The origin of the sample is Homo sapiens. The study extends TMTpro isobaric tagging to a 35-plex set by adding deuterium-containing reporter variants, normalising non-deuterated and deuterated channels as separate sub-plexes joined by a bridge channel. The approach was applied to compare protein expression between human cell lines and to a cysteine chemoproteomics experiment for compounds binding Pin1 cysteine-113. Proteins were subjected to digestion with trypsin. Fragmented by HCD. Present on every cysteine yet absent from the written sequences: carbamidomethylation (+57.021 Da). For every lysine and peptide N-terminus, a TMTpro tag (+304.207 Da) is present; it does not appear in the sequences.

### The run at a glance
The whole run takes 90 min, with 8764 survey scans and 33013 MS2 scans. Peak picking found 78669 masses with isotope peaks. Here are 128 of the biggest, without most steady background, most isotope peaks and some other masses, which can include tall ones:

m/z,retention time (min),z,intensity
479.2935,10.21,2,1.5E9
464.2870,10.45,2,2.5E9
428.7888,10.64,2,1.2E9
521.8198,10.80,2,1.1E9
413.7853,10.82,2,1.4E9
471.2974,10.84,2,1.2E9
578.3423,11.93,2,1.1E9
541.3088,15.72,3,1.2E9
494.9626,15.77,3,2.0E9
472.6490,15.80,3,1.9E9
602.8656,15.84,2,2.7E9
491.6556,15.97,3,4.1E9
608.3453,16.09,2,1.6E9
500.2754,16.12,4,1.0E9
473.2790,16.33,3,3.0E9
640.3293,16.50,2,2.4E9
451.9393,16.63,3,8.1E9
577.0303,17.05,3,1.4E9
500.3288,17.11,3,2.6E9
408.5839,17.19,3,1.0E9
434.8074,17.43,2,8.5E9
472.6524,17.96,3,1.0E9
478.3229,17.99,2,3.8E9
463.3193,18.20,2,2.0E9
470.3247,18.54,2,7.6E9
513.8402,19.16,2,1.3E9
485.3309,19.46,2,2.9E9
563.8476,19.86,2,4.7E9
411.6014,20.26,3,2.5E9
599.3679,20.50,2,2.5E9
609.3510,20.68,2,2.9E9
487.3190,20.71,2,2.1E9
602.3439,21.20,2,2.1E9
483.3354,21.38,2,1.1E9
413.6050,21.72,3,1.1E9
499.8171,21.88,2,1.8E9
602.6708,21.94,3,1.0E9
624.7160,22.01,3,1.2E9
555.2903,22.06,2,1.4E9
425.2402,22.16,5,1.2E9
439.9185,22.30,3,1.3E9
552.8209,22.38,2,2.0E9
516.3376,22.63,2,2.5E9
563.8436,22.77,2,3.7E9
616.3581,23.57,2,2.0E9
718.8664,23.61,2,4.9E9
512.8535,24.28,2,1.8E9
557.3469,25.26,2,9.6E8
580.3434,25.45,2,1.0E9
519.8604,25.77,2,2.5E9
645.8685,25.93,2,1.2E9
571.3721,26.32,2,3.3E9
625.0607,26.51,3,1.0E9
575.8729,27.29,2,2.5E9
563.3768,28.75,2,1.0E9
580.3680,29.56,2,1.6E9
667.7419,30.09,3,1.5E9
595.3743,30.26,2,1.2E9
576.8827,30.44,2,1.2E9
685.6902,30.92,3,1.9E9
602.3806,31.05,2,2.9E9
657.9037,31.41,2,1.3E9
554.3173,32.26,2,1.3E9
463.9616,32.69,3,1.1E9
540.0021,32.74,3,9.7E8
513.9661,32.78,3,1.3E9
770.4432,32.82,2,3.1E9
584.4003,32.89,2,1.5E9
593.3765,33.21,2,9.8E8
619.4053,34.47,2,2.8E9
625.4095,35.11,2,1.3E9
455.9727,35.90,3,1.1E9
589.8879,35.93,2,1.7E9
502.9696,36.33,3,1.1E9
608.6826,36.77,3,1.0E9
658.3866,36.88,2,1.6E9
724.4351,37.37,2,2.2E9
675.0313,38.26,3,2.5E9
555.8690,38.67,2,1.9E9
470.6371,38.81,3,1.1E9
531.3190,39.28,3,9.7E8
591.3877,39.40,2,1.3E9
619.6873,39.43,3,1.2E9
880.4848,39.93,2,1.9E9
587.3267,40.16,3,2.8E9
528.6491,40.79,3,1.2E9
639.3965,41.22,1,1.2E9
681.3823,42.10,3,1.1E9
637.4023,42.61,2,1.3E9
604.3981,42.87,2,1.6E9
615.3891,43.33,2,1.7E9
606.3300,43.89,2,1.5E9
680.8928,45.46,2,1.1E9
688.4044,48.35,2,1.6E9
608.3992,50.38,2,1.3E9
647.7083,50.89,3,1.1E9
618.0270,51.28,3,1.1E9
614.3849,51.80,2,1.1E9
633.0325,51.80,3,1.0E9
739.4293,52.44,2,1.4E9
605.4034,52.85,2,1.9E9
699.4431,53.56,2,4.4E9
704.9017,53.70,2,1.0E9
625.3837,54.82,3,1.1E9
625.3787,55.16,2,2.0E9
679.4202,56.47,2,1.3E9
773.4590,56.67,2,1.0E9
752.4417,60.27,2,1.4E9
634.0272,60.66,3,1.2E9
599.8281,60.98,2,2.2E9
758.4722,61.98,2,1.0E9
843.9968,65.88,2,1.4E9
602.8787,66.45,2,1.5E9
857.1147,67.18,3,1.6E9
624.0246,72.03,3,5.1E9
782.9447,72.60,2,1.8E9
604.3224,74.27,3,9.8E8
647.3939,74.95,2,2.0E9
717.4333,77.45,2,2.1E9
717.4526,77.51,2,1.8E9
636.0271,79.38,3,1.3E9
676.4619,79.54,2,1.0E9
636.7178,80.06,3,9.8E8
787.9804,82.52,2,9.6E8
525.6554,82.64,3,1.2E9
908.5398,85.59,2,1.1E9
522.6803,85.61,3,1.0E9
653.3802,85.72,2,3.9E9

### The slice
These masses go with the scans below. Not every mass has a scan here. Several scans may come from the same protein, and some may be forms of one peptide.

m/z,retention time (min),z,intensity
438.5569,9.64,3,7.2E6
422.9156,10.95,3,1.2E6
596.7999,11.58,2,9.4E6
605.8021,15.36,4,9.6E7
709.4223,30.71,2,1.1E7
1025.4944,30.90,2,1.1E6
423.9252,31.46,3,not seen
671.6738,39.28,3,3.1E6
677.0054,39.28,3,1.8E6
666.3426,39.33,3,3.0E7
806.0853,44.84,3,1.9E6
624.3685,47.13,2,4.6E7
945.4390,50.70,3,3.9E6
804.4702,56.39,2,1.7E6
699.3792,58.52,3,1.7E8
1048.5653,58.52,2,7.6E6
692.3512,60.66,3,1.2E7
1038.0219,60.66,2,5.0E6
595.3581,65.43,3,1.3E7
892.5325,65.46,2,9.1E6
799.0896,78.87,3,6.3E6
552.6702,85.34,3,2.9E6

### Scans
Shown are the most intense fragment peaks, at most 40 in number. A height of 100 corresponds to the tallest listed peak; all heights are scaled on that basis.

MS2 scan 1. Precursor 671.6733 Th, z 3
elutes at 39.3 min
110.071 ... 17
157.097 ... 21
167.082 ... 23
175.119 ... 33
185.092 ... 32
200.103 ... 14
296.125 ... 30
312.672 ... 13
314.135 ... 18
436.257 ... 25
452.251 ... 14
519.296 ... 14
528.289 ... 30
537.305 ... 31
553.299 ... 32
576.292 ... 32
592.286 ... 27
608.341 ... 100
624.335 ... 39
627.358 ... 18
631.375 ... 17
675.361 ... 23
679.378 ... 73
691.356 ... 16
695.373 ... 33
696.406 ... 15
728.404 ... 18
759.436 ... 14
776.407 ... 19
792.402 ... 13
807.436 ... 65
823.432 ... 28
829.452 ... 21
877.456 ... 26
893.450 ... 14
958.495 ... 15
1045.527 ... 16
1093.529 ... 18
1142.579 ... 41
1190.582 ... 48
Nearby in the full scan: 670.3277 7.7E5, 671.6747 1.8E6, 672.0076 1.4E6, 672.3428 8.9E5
Possible sequences:
* M(ox)TAAQPSETTVGNMVR: 95%
From: Translation initiation factor eIF2B subunit beta (EIF2B2, P49770)
Interpreted peaks: 1190.582 is y11; 624.335 is b3; 695.373 is b4; 175.119 is y1; 576.292 is y5; 553.299 is b2; 296.125 is int PSE-H2O; 823.432 is b5; 877.456 is y8; 675.361 is y6; 776.407 is y7; 1093.529 is y10; 314.135 is int PSE; 631.375 is b4-CH4SO; 759.436 is b5-CH4SO; 452.251 is b1

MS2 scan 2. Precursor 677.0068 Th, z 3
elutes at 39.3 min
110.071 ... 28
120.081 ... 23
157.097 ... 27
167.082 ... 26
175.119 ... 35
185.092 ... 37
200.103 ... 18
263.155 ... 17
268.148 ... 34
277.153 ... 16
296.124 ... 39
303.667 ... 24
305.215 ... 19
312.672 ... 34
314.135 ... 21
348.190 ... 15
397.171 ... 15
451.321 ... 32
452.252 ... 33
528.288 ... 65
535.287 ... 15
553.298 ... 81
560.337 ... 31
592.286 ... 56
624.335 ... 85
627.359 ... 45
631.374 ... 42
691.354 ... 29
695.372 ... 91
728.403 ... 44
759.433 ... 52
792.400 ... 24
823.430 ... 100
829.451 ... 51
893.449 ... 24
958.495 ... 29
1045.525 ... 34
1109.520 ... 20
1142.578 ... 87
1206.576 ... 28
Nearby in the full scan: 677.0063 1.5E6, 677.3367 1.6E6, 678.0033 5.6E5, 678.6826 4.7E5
Against scan 1, the neutral mass is about 16.00 Da heavier. The peaks in common include scan 1's b1, b2, b3, b4, b5 and y1. Moved by the same mass: that scan's y5 to 592.286, y6 to 691.354, y7 to 792.400, y8 to 893.449, y10 to 1109.520.
Possible sequences:
* M(ox)TAAQPSETTVGNM(ox)VR: 99%
From: Translation initiation factor eIF2B subunit beta (EIF2B2, P49770)
Interpreted peaks: 823.430 is b5; 695.372 is b4; 1142.578 is y11-CH4SO; 624.335 is b3; 553.298 is b2; 528.288 is y5-CH4SO; 592.286 is y5; 759.433 is b5-CH4SO; 829.451 is y8-CH4SO; 627.359 is y6-CH4SO; 728.403 is y7-CH4SO; 631.374 is b4-CH4SO; 296.124 is int PSE-H2O; 185.092 is int PS; 175.119 is y1; 1045.525 is y10-CH4SO; 452.252 is b1; 560.337 is b3-CH4SO; 691.354 is y6; 958.495 is y9-CH4SO; 1206.576 is y11; 157.097 is int VG; 167.082 is int PS-H2O; 893.449 is y8; 792.400 is y7; 314.135 is int PSE; 1109.520 is y10; 305.215 is tag ion; 200.103 is int AQ; 535.287 is b2-H2O

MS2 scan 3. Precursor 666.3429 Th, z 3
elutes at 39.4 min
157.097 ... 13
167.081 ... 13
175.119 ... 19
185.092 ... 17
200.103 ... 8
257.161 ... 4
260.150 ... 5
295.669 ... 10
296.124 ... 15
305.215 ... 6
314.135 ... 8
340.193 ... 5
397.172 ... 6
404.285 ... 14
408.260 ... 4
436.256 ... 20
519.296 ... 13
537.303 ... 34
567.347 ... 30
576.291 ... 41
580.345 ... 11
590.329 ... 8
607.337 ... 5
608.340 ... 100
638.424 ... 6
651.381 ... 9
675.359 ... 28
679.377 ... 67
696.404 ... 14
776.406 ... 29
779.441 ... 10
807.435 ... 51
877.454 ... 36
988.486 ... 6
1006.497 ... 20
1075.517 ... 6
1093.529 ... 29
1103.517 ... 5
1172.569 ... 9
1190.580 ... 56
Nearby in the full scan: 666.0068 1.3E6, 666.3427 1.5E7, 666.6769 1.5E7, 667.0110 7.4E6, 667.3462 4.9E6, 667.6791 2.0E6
Relative to scan 1, the neutral mass is about 15.99 Da lighter. The peaks in common include that scan's y1, y5, y6, y7, y8, y10 and y11. Shifted by that mass: scan 1's b1 to 436.256, b2 to 537.303, b3 to 608.340, b4 to 679.377, b5 to 807.435.
Possible sequences:
* MTAAQPSETTVGNMVR: 99%
From: Translation initiation factor eIF2B subunit beta (EIF2B2, P49770)
Interpreted peaks: 608.340 is b3; 679.377 is b4; 1190.580 is y11; 807.435 is b5; 576.291 is y5; 877.454 is y8; 537.303 is b2; 1093.529 is y10; 776.406 is y7; 675.359 is y6; 1006.497 is y9; 436.256 is b1; 175.119 is y1; 185.092 is int PS; 296.124 is int PSE-H2O; 157.097 is int VG; 519.296 is b2-H2O; 167.081 is int PS-H2O; 580.345 is a3; 779.441 is a5; 1172.569 is y11-H2O; 651.381 is a4; 590.329 is b3-H2O; 314.135 is int PSE; 200.103 is int AQ; 1075.517 is y10-H2O; 988.486 is y9-H2O; 305.215 is tag ion; 408.260 is a1; 257.161 is y2-NH3

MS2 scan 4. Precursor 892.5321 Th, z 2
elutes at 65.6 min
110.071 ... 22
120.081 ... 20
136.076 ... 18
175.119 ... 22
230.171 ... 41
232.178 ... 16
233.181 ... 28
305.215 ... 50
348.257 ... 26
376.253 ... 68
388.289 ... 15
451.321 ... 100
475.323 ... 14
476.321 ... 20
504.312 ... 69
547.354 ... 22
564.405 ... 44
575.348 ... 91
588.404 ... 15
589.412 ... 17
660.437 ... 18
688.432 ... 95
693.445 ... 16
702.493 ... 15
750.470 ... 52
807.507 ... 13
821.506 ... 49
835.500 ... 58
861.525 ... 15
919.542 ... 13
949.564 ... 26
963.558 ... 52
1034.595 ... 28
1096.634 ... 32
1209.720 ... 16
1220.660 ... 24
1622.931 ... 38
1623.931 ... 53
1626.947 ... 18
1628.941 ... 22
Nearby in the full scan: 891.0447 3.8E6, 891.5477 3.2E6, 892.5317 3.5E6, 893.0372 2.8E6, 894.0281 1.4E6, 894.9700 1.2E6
Possible sequences:
* AQALFQAGELK: 99%
From: Annexin A5 (ANXA5, P08758)
Interpreted peaks: 451.321 is y1; 688.432 is b4; 575.348 is b3; 504.312 is b2; 376.253 is b1; 835.500 is b5; 963.558 is b6; 750.470 is y4; 305.215 is tag ion; 821.506 is y5; 564.405 is y2; 1096.634 is y7; 1034.595 is b7; 348.257 is a1; 949.564 is y6; 1220.660 is b9; 547.354 is a3; 476.321 is a2; 120.081 is imm F; 660.437 is a4; 693.445 is y3; 1209.720 is y8; 807.507 is a5

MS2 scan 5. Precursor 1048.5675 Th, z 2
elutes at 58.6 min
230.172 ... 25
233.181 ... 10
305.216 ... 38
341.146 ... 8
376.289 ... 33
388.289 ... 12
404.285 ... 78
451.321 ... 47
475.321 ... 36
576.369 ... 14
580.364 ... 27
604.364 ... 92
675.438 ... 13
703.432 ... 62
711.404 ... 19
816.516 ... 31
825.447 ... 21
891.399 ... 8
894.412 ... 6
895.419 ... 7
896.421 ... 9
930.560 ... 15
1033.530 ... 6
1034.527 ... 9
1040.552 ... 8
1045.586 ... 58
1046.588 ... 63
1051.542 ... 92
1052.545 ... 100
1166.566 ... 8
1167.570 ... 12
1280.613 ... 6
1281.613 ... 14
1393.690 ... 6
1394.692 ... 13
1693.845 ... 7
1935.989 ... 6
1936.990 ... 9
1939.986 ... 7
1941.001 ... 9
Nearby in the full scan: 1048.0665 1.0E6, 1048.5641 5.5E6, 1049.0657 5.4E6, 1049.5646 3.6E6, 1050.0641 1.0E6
Possible sequences:
* VAEVLNDPENMEK: 99%
From: Kinesin light chain 1 (KLC1, Q07866)
Interpreted peaks: 1052.545 is y6 iso1; 604.364 is b3; 1051.542 is y6; 404.285 is b1; 1046.588 is b7 iso1; 703.432 is b4; 1045.586 is b7; 451.321 is y1; 305.216 is tag ion; 475.321 is b2; 376.289 is a1; 816.516 is b5; 580.364 is y2; 825.447 is y4; 711.404 is y3; 930.560 is b6; 576.369 is a3; 675.438 is a4; 1166.566 is y7; 341.146 is int PEN; 1280.613 is y8; 1033.530 is y6-H2O; 1393.690 is y9

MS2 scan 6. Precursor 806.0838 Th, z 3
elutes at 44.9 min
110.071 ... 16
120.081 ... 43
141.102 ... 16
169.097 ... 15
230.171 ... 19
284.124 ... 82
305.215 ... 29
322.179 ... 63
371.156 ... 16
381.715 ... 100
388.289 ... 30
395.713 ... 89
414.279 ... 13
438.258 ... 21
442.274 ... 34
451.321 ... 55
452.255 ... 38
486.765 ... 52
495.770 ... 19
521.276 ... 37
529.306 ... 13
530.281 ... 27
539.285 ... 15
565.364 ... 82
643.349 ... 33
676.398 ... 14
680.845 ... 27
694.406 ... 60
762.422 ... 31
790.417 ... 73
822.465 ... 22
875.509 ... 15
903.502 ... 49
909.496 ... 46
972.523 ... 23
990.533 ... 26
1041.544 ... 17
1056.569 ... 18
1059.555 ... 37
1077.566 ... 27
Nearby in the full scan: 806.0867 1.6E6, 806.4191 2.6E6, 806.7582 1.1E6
Possible sequences:
* HSGGFLSSPADFSQENK: 99%
From: Lysine-specific demethylase 3B (KDM3B, Q7LBC6)
Interpreted peaks: 395.713 is b5++; 284.124 is int PAD; 565.364 is y2; 790.417 is b5; 322.179 is b4++; 694.406 is y3; 451.321 is y1; 486.765 is b7-H2O++; 903.502 is b6; 909.496 is y5; 120.081 is imm F; 452.255 is b6++; 1059.555 is b8-H2O; 442.274 is b1; 643.349 is b4; 762.422 is a5; 305.215 is tag ion; 680.845 is b11++; 530.281 is b8-H2O++; 1077.566 is b8; 990.533 is b7; 972.523 is b7-H2O; 822.465 is y4; 495.770 is b7++; 1056.569 is y6; 371.156 is int SPAD; 110.071 is imm H; 141.102 is int PA-CO; 539.285 is b8++; 875.509 is a6; 169.097 is int PA; 676.398 is y3-H2O; 414.279 is a1; 529.306 is b2

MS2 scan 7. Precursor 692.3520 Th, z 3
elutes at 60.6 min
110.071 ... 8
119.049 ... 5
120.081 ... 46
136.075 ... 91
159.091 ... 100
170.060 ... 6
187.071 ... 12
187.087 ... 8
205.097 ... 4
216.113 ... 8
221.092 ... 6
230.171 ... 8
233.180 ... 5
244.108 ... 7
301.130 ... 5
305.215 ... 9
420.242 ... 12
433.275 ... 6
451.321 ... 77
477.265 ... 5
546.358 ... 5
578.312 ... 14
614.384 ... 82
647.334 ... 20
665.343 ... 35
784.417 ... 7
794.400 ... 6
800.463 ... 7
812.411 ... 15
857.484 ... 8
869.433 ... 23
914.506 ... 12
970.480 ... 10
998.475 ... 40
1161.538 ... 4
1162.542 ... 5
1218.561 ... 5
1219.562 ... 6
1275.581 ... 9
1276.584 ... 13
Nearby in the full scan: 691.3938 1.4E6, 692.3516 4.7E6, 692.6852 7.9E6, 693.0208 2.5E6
Possible sequences:
* DGTSFGEYGGWYK: 99%
From: Kinesin light chain 1 (KLC1, Q07866)
Interpreted peaks: 159.091 is imm W; 136.075 is imm Y; 614.384 is y2; 451.321 is y1; 120.081 is imm F; 998.475 is b7; 665.343 is b4; 869.433 is b6; 647.334 is b4-H2O; 812.411 is b5; 578.312 is b3; 1276.584 is b10 iso1; 914.506 is y5; 420.242 is b1; 187.071 is int GE; 970.480 is a7; 305.215 is tag ion; 1275.581 is b10; 216.113 is int GW-CO; 857.484 is y4; 800.463 is y3; 244.108 is int GW; 784.417 is a5; 221.092 is int YG; 1219.562 is b9 iso1; 794.400 is b5-H2O; 1218.561 is b9; 477.265 is b2; 301.130 is int GGW; 1162.542 is b8 iso1; 1161.538 is b8; 205.097 is int FG

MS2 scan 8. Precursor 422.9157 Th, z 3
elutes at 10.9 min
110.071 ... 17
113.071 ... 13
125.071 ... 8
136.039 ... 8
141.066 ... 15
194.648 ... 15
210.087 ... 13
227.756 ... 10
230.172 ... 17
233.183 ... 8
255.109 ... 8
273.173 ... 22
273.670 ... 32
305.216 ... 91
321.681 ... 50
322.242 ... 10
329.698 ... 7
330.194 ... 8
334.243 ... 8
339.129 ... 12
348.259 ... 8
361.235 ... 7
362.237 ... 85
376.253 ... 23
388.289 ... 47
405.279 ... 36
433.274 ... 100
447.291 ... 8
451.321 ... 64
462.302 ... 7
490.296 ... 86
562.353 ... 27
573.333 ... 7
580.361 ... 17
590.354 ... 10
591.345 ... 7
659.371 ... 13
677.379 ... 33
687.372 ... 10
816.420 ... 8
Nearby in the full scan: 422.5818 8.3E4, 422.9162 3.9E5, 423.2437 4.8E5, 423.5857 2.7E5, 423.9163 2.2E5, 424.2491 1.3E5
Possible sequences:
* GAGT(-h2o)NEK: 60%
* GAGTNE(-h2o)K: 20%
From: Annexin A5 (ANXA5, P08758), if the peptide is right
Interpreted peaks (top candidate): 433.274 is b2; 305.216 is tag ion; 490.296 is b3; 362.237 is b1; 451.321 is y1; 405.279 is a2; 677.379 is y3-NH3; 562.353 is y2-H2O; 580.361 is y2; 141.066 is int GT(-h2o); 113.071 is int GT(-h2o)-CO; 687.372 is b5; 255.109 is int GT(-h2o)N; 334.243 is a1; 816.420 is b6; 573.333 is b4; 462.302 is a3

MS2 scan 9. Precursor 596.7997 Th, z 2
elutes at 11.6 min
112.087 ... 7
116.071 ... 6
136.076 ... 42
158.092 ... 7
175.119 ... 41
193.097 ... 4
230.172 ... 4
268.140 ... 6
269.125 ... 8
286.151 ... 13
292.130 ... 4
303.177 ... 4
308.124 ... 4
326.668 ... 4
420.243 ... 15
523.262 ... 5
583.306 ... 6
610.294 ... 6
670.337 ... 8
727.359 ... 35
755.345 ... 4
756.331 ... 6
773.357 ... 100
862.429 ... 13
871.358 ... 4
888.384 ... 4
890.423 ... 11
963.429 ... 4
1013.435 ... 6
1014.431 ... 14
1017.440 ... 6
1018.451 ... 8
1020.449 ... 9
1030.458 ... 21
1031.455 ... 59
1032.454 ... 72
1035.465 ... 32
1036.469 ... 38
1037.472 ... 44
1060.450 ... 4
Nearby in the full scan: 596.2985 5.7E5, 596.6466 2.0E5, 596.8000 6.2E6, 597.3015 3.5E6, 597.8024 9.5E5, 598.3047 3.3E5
Possible sequences:
* DYSGYQR: 99%
From: Caprin-1 (CAPRIN1, Q14444)
Interpreted peaks: 773.357 is y6; 136.076 is imm Y; 175.119 is y1; 727.359 is b4; 420.243 is b1; 286.151 is y2-NH3; 862.429 is a5; 890.423 is b5; 670.337 is b3; 158.092 is y1-NH3; 112.087 is imm R-NH3; 610.294 is y5; 583.306 is b2; 756.331 is y6-NH3; 523.262 is y4; 303.177 is y2; 755.345 is y6-H2O; 308.124 is int YSG; 292.130 is int YQ

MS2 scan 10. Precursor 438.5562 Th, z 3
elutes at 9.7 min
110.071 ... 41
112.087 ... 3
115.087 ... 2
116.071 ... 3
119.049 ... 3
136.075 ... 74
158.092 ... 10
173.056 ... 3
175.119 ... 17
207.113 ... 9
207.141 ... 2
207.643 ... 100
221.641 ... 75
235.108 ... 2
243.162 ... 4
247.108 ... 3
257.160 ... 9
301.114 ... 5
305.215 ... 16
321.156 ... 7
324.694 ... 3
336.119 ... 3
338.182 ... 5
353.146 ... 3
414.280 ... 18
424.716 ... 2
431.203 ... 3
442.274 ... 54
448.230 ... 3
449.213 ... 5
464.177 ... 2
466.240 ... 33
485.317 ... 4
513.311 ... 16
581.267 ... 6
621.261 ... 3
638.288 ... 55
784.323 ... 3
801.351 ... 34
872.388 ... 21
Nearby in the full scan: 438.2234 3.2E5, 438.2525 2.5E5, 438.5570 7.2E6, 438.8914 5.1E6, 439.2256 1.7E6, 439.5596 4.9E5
Possible sequences:
* HAYGDQYR: 99%
From: Isocitrate dehydrogenase [NADP] cytoplasmic (IDH1, O75874)
Interpreted peaks: 221.641 is b1++; 136.075 is imm Y; 638.288 is y5; 442.274 is b1; 110.071 is imm H; 801.351 is y6; 466.240 is y3; 872.388 is y7; 414.280 is a1; 175.119 is y1; 513.311 is b2; 305.215 is tag ion; 158.092 is y1-NH3; 207.113 is int AY-CO; 257.160 is b2++; 321.156 is y2-NH3; 581.267 is y4; 338.182 is y2; 449.213 is y3-NH3; 301.114 is int GDQ; 485.317 is a2; 621.261 is y5-NH3; 784.323 is y6-NH3; 336.119 is int YGD; 448.230 is y3-H2O; 173.056 is int GD; 112.087 is imm R-NH3; 464.177 is int YGDQ; 424.716 is b5++; 235.108 is int AY

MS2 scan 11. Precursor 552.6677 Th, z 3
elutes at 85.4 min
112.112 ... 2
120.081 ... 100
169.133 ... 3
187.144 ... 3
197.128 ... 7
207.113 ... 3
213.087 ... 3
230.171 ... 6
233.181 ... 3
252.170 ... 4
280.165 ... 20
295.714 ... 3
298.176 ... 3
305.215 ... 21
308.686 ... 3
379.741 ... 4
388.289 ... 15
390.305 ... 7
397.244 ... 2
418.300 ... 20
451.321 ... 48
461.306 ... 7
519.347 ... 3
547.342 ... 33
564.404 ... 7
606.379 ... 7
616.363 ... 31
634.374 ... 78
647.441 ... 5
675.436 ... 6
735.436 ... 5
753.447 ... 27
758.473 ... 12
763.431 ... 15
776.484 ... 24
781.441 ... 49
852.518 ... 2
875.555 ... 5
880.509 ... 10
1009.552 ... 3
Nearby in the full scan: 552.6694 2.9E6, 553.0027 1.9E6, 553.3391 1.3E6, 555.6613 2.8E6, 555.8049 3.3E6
Possible sequences:
* IESFVET(-h2o)LK: 90%
From: Translation initiation factor eIF2B subunit beta (EIF2B2, P49770)
Interpreted peaks: 120.081 is imm F; 634.374 is b3; 781.441 is b4; 451.321 is y1; 547.342 is b2; 616.363 is b3-H2O; 753.447 is a4; 776.484 is y4; 305.215 is tag ion; 418.300 is b1; 763.431 is b4-H2O; 758.473 is y4-H2O; 880.509 is b5; 564.404 is y2; 390.305 is a1; 606.379 is a3; 197.128 is int T(-h2o)L; 875.555 is y5; 647.441 is y3; 379.741 is y4-H2O++; 519.347 is a2; 213.087 is int ET(-h2o); 169.133 is int T(-h2o)L-CO; 1009.552 is b6; 852.518 is a5

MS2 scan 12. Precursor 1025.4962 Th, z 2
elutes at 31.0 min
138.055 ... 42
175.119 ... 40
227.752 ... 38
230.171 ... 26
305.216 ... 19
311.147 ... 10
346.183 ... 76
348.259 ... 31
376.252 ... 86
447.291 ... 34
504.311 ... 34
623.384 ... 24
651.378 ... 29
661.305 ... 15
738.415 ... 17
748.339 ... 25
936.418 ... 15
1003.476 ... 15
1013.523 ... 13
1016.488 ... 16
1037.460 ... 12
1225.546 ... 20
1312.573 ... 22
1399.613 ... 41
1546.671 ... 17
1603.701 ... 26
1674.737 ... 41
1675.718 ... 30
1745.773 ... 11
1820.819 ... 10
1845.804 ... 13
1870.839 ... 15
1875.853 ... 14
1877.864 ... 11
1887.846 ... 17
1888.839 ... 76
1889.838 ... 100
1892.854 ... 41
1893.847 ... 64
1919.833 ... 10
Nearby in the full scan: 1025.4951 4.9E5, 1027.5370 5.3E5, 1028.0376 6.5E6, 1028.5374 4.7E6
Possible sequences:
* AAGFSSSTTSTSWEGNR: 99%
From: ATP-dependent RNA helicase DHX29 (DHX29, Q7Z478)
Interpreted peaks: 376.252 is b1; 346.183 is y3; 1399.613 is y13; 1674.737 is y16; 175.119 is y1; 447.291 is b2; 504.311 is b3; 348.259 is a1; 651.378 is b4; 1603.701 is y15; 748.339 is y6; 623.384 is a4; 1312.573 is y12; 1225.546 is y11; 305.216 is tag ion; 738.415 is b5; 1546.671 is y14; 1016.488 is precursor-H2O++; 936.418 is y8; 661.305 is y5; 1875.853 is b16; 1013.523 is b8; 1037.460 is y9

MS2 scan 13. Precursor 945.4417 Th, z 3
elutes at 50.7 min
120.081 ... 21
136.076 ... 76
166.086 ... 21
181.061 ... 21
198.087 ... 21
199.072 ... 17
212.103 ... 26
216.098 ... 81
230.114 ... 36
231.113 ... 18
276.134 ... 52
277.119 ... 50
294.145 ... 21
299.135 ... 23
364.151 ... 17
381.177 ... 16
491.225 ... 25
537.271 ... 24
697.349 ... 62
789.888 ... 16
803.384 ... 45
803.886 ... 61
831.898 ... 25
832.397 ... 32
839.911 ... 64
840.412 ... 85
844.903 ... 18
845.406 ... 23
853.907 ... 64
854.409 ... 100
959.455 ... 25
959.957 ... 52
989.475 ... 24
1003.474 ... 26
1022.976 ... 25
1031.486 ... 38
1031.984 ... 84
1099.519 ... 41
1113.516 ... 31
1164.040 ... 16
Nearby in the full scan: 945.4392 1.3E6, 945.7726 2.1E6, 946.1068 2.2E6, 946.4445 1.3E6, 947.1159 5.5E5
Possible sequences:
* GGYDGYRPSFSNTPNSGYTQSQF: 90%
From: Caprin-1 (CAPRIN1, Q14444)
Interpreted peaks: 854.409 is b13++ iso1; 1031.984 is b17++ iso1; 216.098 is int NT; 136.076 is imm Y; 853.907 is b13++; 697.349 is b4; 803.886 is b12++ iso1; 276.134 is y2-H2O; 959.957 is b15++ iso1; 277.119 is y2-NH3; 803.384 is b12++; 1031.486 is b17++; 230.114 is int TQ; 212.103 is int PN; 1022.976 is b17-NH3++; 959.455 is b15++; 491.225 is y4-H2O; 537.271 is b7++; 299.135 is int PNS; 845.406 is b13-H2O++ iso1; 198.087 is int NT-H2O; 120.081 is imm F; 294.145 is y2; 166.086 is y1; 844.903 is b13-H2O++; 364.151 is y3-NH3; 381.177 is y3

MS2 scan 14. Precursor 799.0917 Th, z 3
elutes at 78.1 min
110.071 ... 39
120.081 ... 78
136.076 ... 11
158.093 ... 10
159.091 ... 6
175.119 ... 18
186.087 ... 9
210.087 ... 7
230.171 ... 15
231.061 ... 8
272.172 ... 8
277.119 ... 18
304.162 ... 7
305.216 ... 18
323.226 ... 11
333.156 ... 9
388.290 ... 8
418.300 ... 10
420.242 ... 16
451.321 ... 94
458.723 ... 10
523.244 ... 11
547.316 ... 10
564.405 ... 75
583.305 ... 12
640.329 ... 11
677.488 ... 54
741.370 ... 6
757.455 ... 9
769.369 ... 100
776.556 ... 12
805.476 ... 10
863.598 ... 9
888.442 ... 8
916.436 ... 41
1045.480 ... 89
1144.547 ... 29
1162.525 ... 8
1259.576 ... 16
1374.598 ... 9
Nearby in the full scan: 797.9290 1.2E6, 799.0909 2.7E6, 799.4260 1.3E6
Possible sequences:
* DYGEFEVDDGTSVLLK: 99%
From: DNA replication complex GINS protein PSF1 (GINS1, Q14691)
Interpreted peaks: 769.369 is b4; 451.321 is y1; 1045.480 is b6; 120.081 is imm F; 564.405 is y2; 677.488 is y3; 916.436 is b5; 1144.547 is b7; 305.216 is tag ion; 277.119 is int EF; 420.242 is b1; 1259.576 is b8; 583.305 is b2; 776.556 is y4; 640.329 is b3; 136.076 is imm Y; 1374.598 is b9; 231.061 is int DD; 888.442 is a5; 741.370 is a4

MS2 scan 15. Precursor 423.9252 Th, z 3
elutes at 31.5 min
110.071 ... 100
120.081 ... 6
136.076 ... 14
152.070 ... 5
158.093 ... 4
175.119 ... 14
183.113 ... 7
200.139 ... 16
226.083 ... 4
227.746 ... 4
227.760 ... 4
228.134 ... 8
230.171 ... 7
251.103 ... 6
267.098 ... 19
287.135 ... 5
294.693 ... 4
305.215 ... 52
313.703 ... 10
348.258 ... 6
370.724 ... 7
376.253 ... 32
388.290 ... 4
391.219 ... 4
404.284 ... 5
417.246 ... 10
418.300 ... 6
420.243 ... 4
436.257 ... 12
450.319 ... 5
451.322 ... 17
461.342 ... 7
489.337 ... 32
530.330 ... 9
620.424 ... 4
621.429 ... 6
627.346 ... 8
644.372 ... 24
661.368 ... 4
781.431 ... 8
Possible sequences:
* AIHNLLER: 99%
From: Mediator of RNA polymerase II transcription subunit 13-like (MED13L, Q71F56)
Interpreted peaks: 110.071 is imm H; 305.215 is tag ion; 376.253 is b1; 489.337 is b2; 644.372 is y5; 200.139 is int NL-CO; 175.119 is y1; 417.246 is y3; 313.703 is b3++; 530.330 is y4; 781.431 is y6; 228.134 is int NL; 627.346 is y5-NH3; 370.724 is b4++; 461.342 is a2; 348.258 is a1; 287.135 is y2-NH3; 391.219 is y6++; 158.093 is y1-NH3

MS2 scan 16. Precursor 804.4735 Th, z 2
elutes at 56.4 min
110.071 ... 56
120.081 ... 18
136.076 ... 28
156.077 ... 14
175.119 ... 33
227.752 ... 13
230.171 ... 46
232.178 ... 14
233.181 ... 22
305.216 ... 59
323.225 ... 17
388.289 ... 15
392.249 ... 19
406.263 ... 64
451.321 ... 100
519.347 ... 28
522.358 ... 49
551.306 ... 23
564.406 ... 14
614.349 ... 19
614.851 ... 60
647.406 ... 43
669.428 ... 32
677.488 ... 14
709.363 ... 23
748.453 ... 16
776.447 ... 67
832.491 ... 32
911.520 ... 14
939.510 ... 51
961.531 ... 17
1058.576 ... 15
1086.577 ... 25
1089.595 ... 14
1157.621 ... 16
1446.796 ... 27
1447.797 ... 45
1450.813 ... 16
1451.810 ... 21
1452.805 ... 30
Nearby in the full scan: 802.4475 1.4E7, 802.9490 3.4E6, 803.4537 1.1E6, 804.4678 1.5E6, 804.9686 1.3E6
Possible sequences:
* TIQEYFAK: 99%
From: PIN2/TERF1-interacting telomerase inhibitor 1 (PINX1, Q96BK5)
Interpreted peaks: 451.321 is y1; 776.447 is b4; 406.263 is b1; 305.216 is tag ion; 939.510 is b5; 522.358 is y2; 647.406 is b3; 669.428 is y3; 832.491 is y4; 519.347 is b2; 136.076 is imm Y; 1086.577 is b6; 120.081 is imm F; 961.531 is y5; 1157.621 is b7; 748.453 is a4; 911.520 is a5; 1089.595 is y6

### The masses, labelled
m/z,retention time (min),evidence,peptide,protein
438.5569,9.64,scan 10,HAYGDQYR,IDH1
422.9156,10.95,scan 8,GAGT(-h2o)NEK (uncertain),"ANXA5, if the peptide is right"
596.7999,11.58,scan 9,DYSGYQR,CAPRIN1
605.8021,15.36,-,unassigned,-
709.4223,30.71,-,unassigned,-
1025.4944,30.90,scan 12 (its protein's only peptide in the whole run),AAGFSSSTTSTSWEGNR,DHX29 (rests on one peptide)
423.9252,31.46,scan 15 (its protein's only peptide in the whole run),AIHNLLER,MED13L (rests on one peptide)
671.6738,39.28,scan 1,M(ox)TAAQPSETTVGNMVR,EIF2B2
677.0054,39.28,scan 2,M(ox)TAAQPSETTVGNM(ox)VR,EIF2B2
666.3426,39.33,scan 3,MTAAQPSETTVGNMVR,EIF2B2
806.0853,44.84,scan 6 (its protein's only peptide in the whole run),HSGGFLSSPADFSQENK,KDM3B (rests on one peptide)
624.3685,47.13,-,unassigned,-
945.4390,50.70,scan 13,GGYDGYRPSFSNTPNSGYTQSQF,CAPRIN1
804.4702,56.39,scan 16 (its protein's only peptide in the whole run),TIQEYFAK,PINX1 (rests on one peptide)
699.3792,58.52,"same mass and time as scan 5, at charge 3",VAEVLNDPENMEK,KLC1
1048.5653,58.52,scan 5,VAEVLNDPENMEK,KLC1
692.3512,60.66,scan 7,DGTSFGEYGGWYK,KLC1
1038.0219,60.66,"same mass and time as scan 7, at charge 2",DGTSFGEYGGWYK,KLC1
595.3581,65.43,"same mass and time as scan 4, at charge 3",AQALFQAGELK,ANXA5
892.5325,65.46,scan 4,AQALFQAGELK,ANXA5
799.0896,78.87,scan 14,DYGEFEVDDGTSVLLK,GINS1
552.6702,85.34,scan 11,IESFVET(-h2o)LK,EIF2B2

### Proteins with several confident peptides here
- Scans 1, 2, 3 and 11: 2 peptides of Translation initiation factor eIF2B subunit beta (EIF2B2, P49770). These scans cover residues 15-23 and 68-83 of its 351 residues.
- Scans 5 and 7: 2 peptides of Kinesin light chain 1 (KLC1, Q07866). These scans cover residues 442-454 and 506-518 of its 573 residues.
- Scans 9 and 13: 2 peptides of Caprin-1 (CAPRIN1, Q14444). These scans cover residues 634-656 and 661-667 of its 709 residues.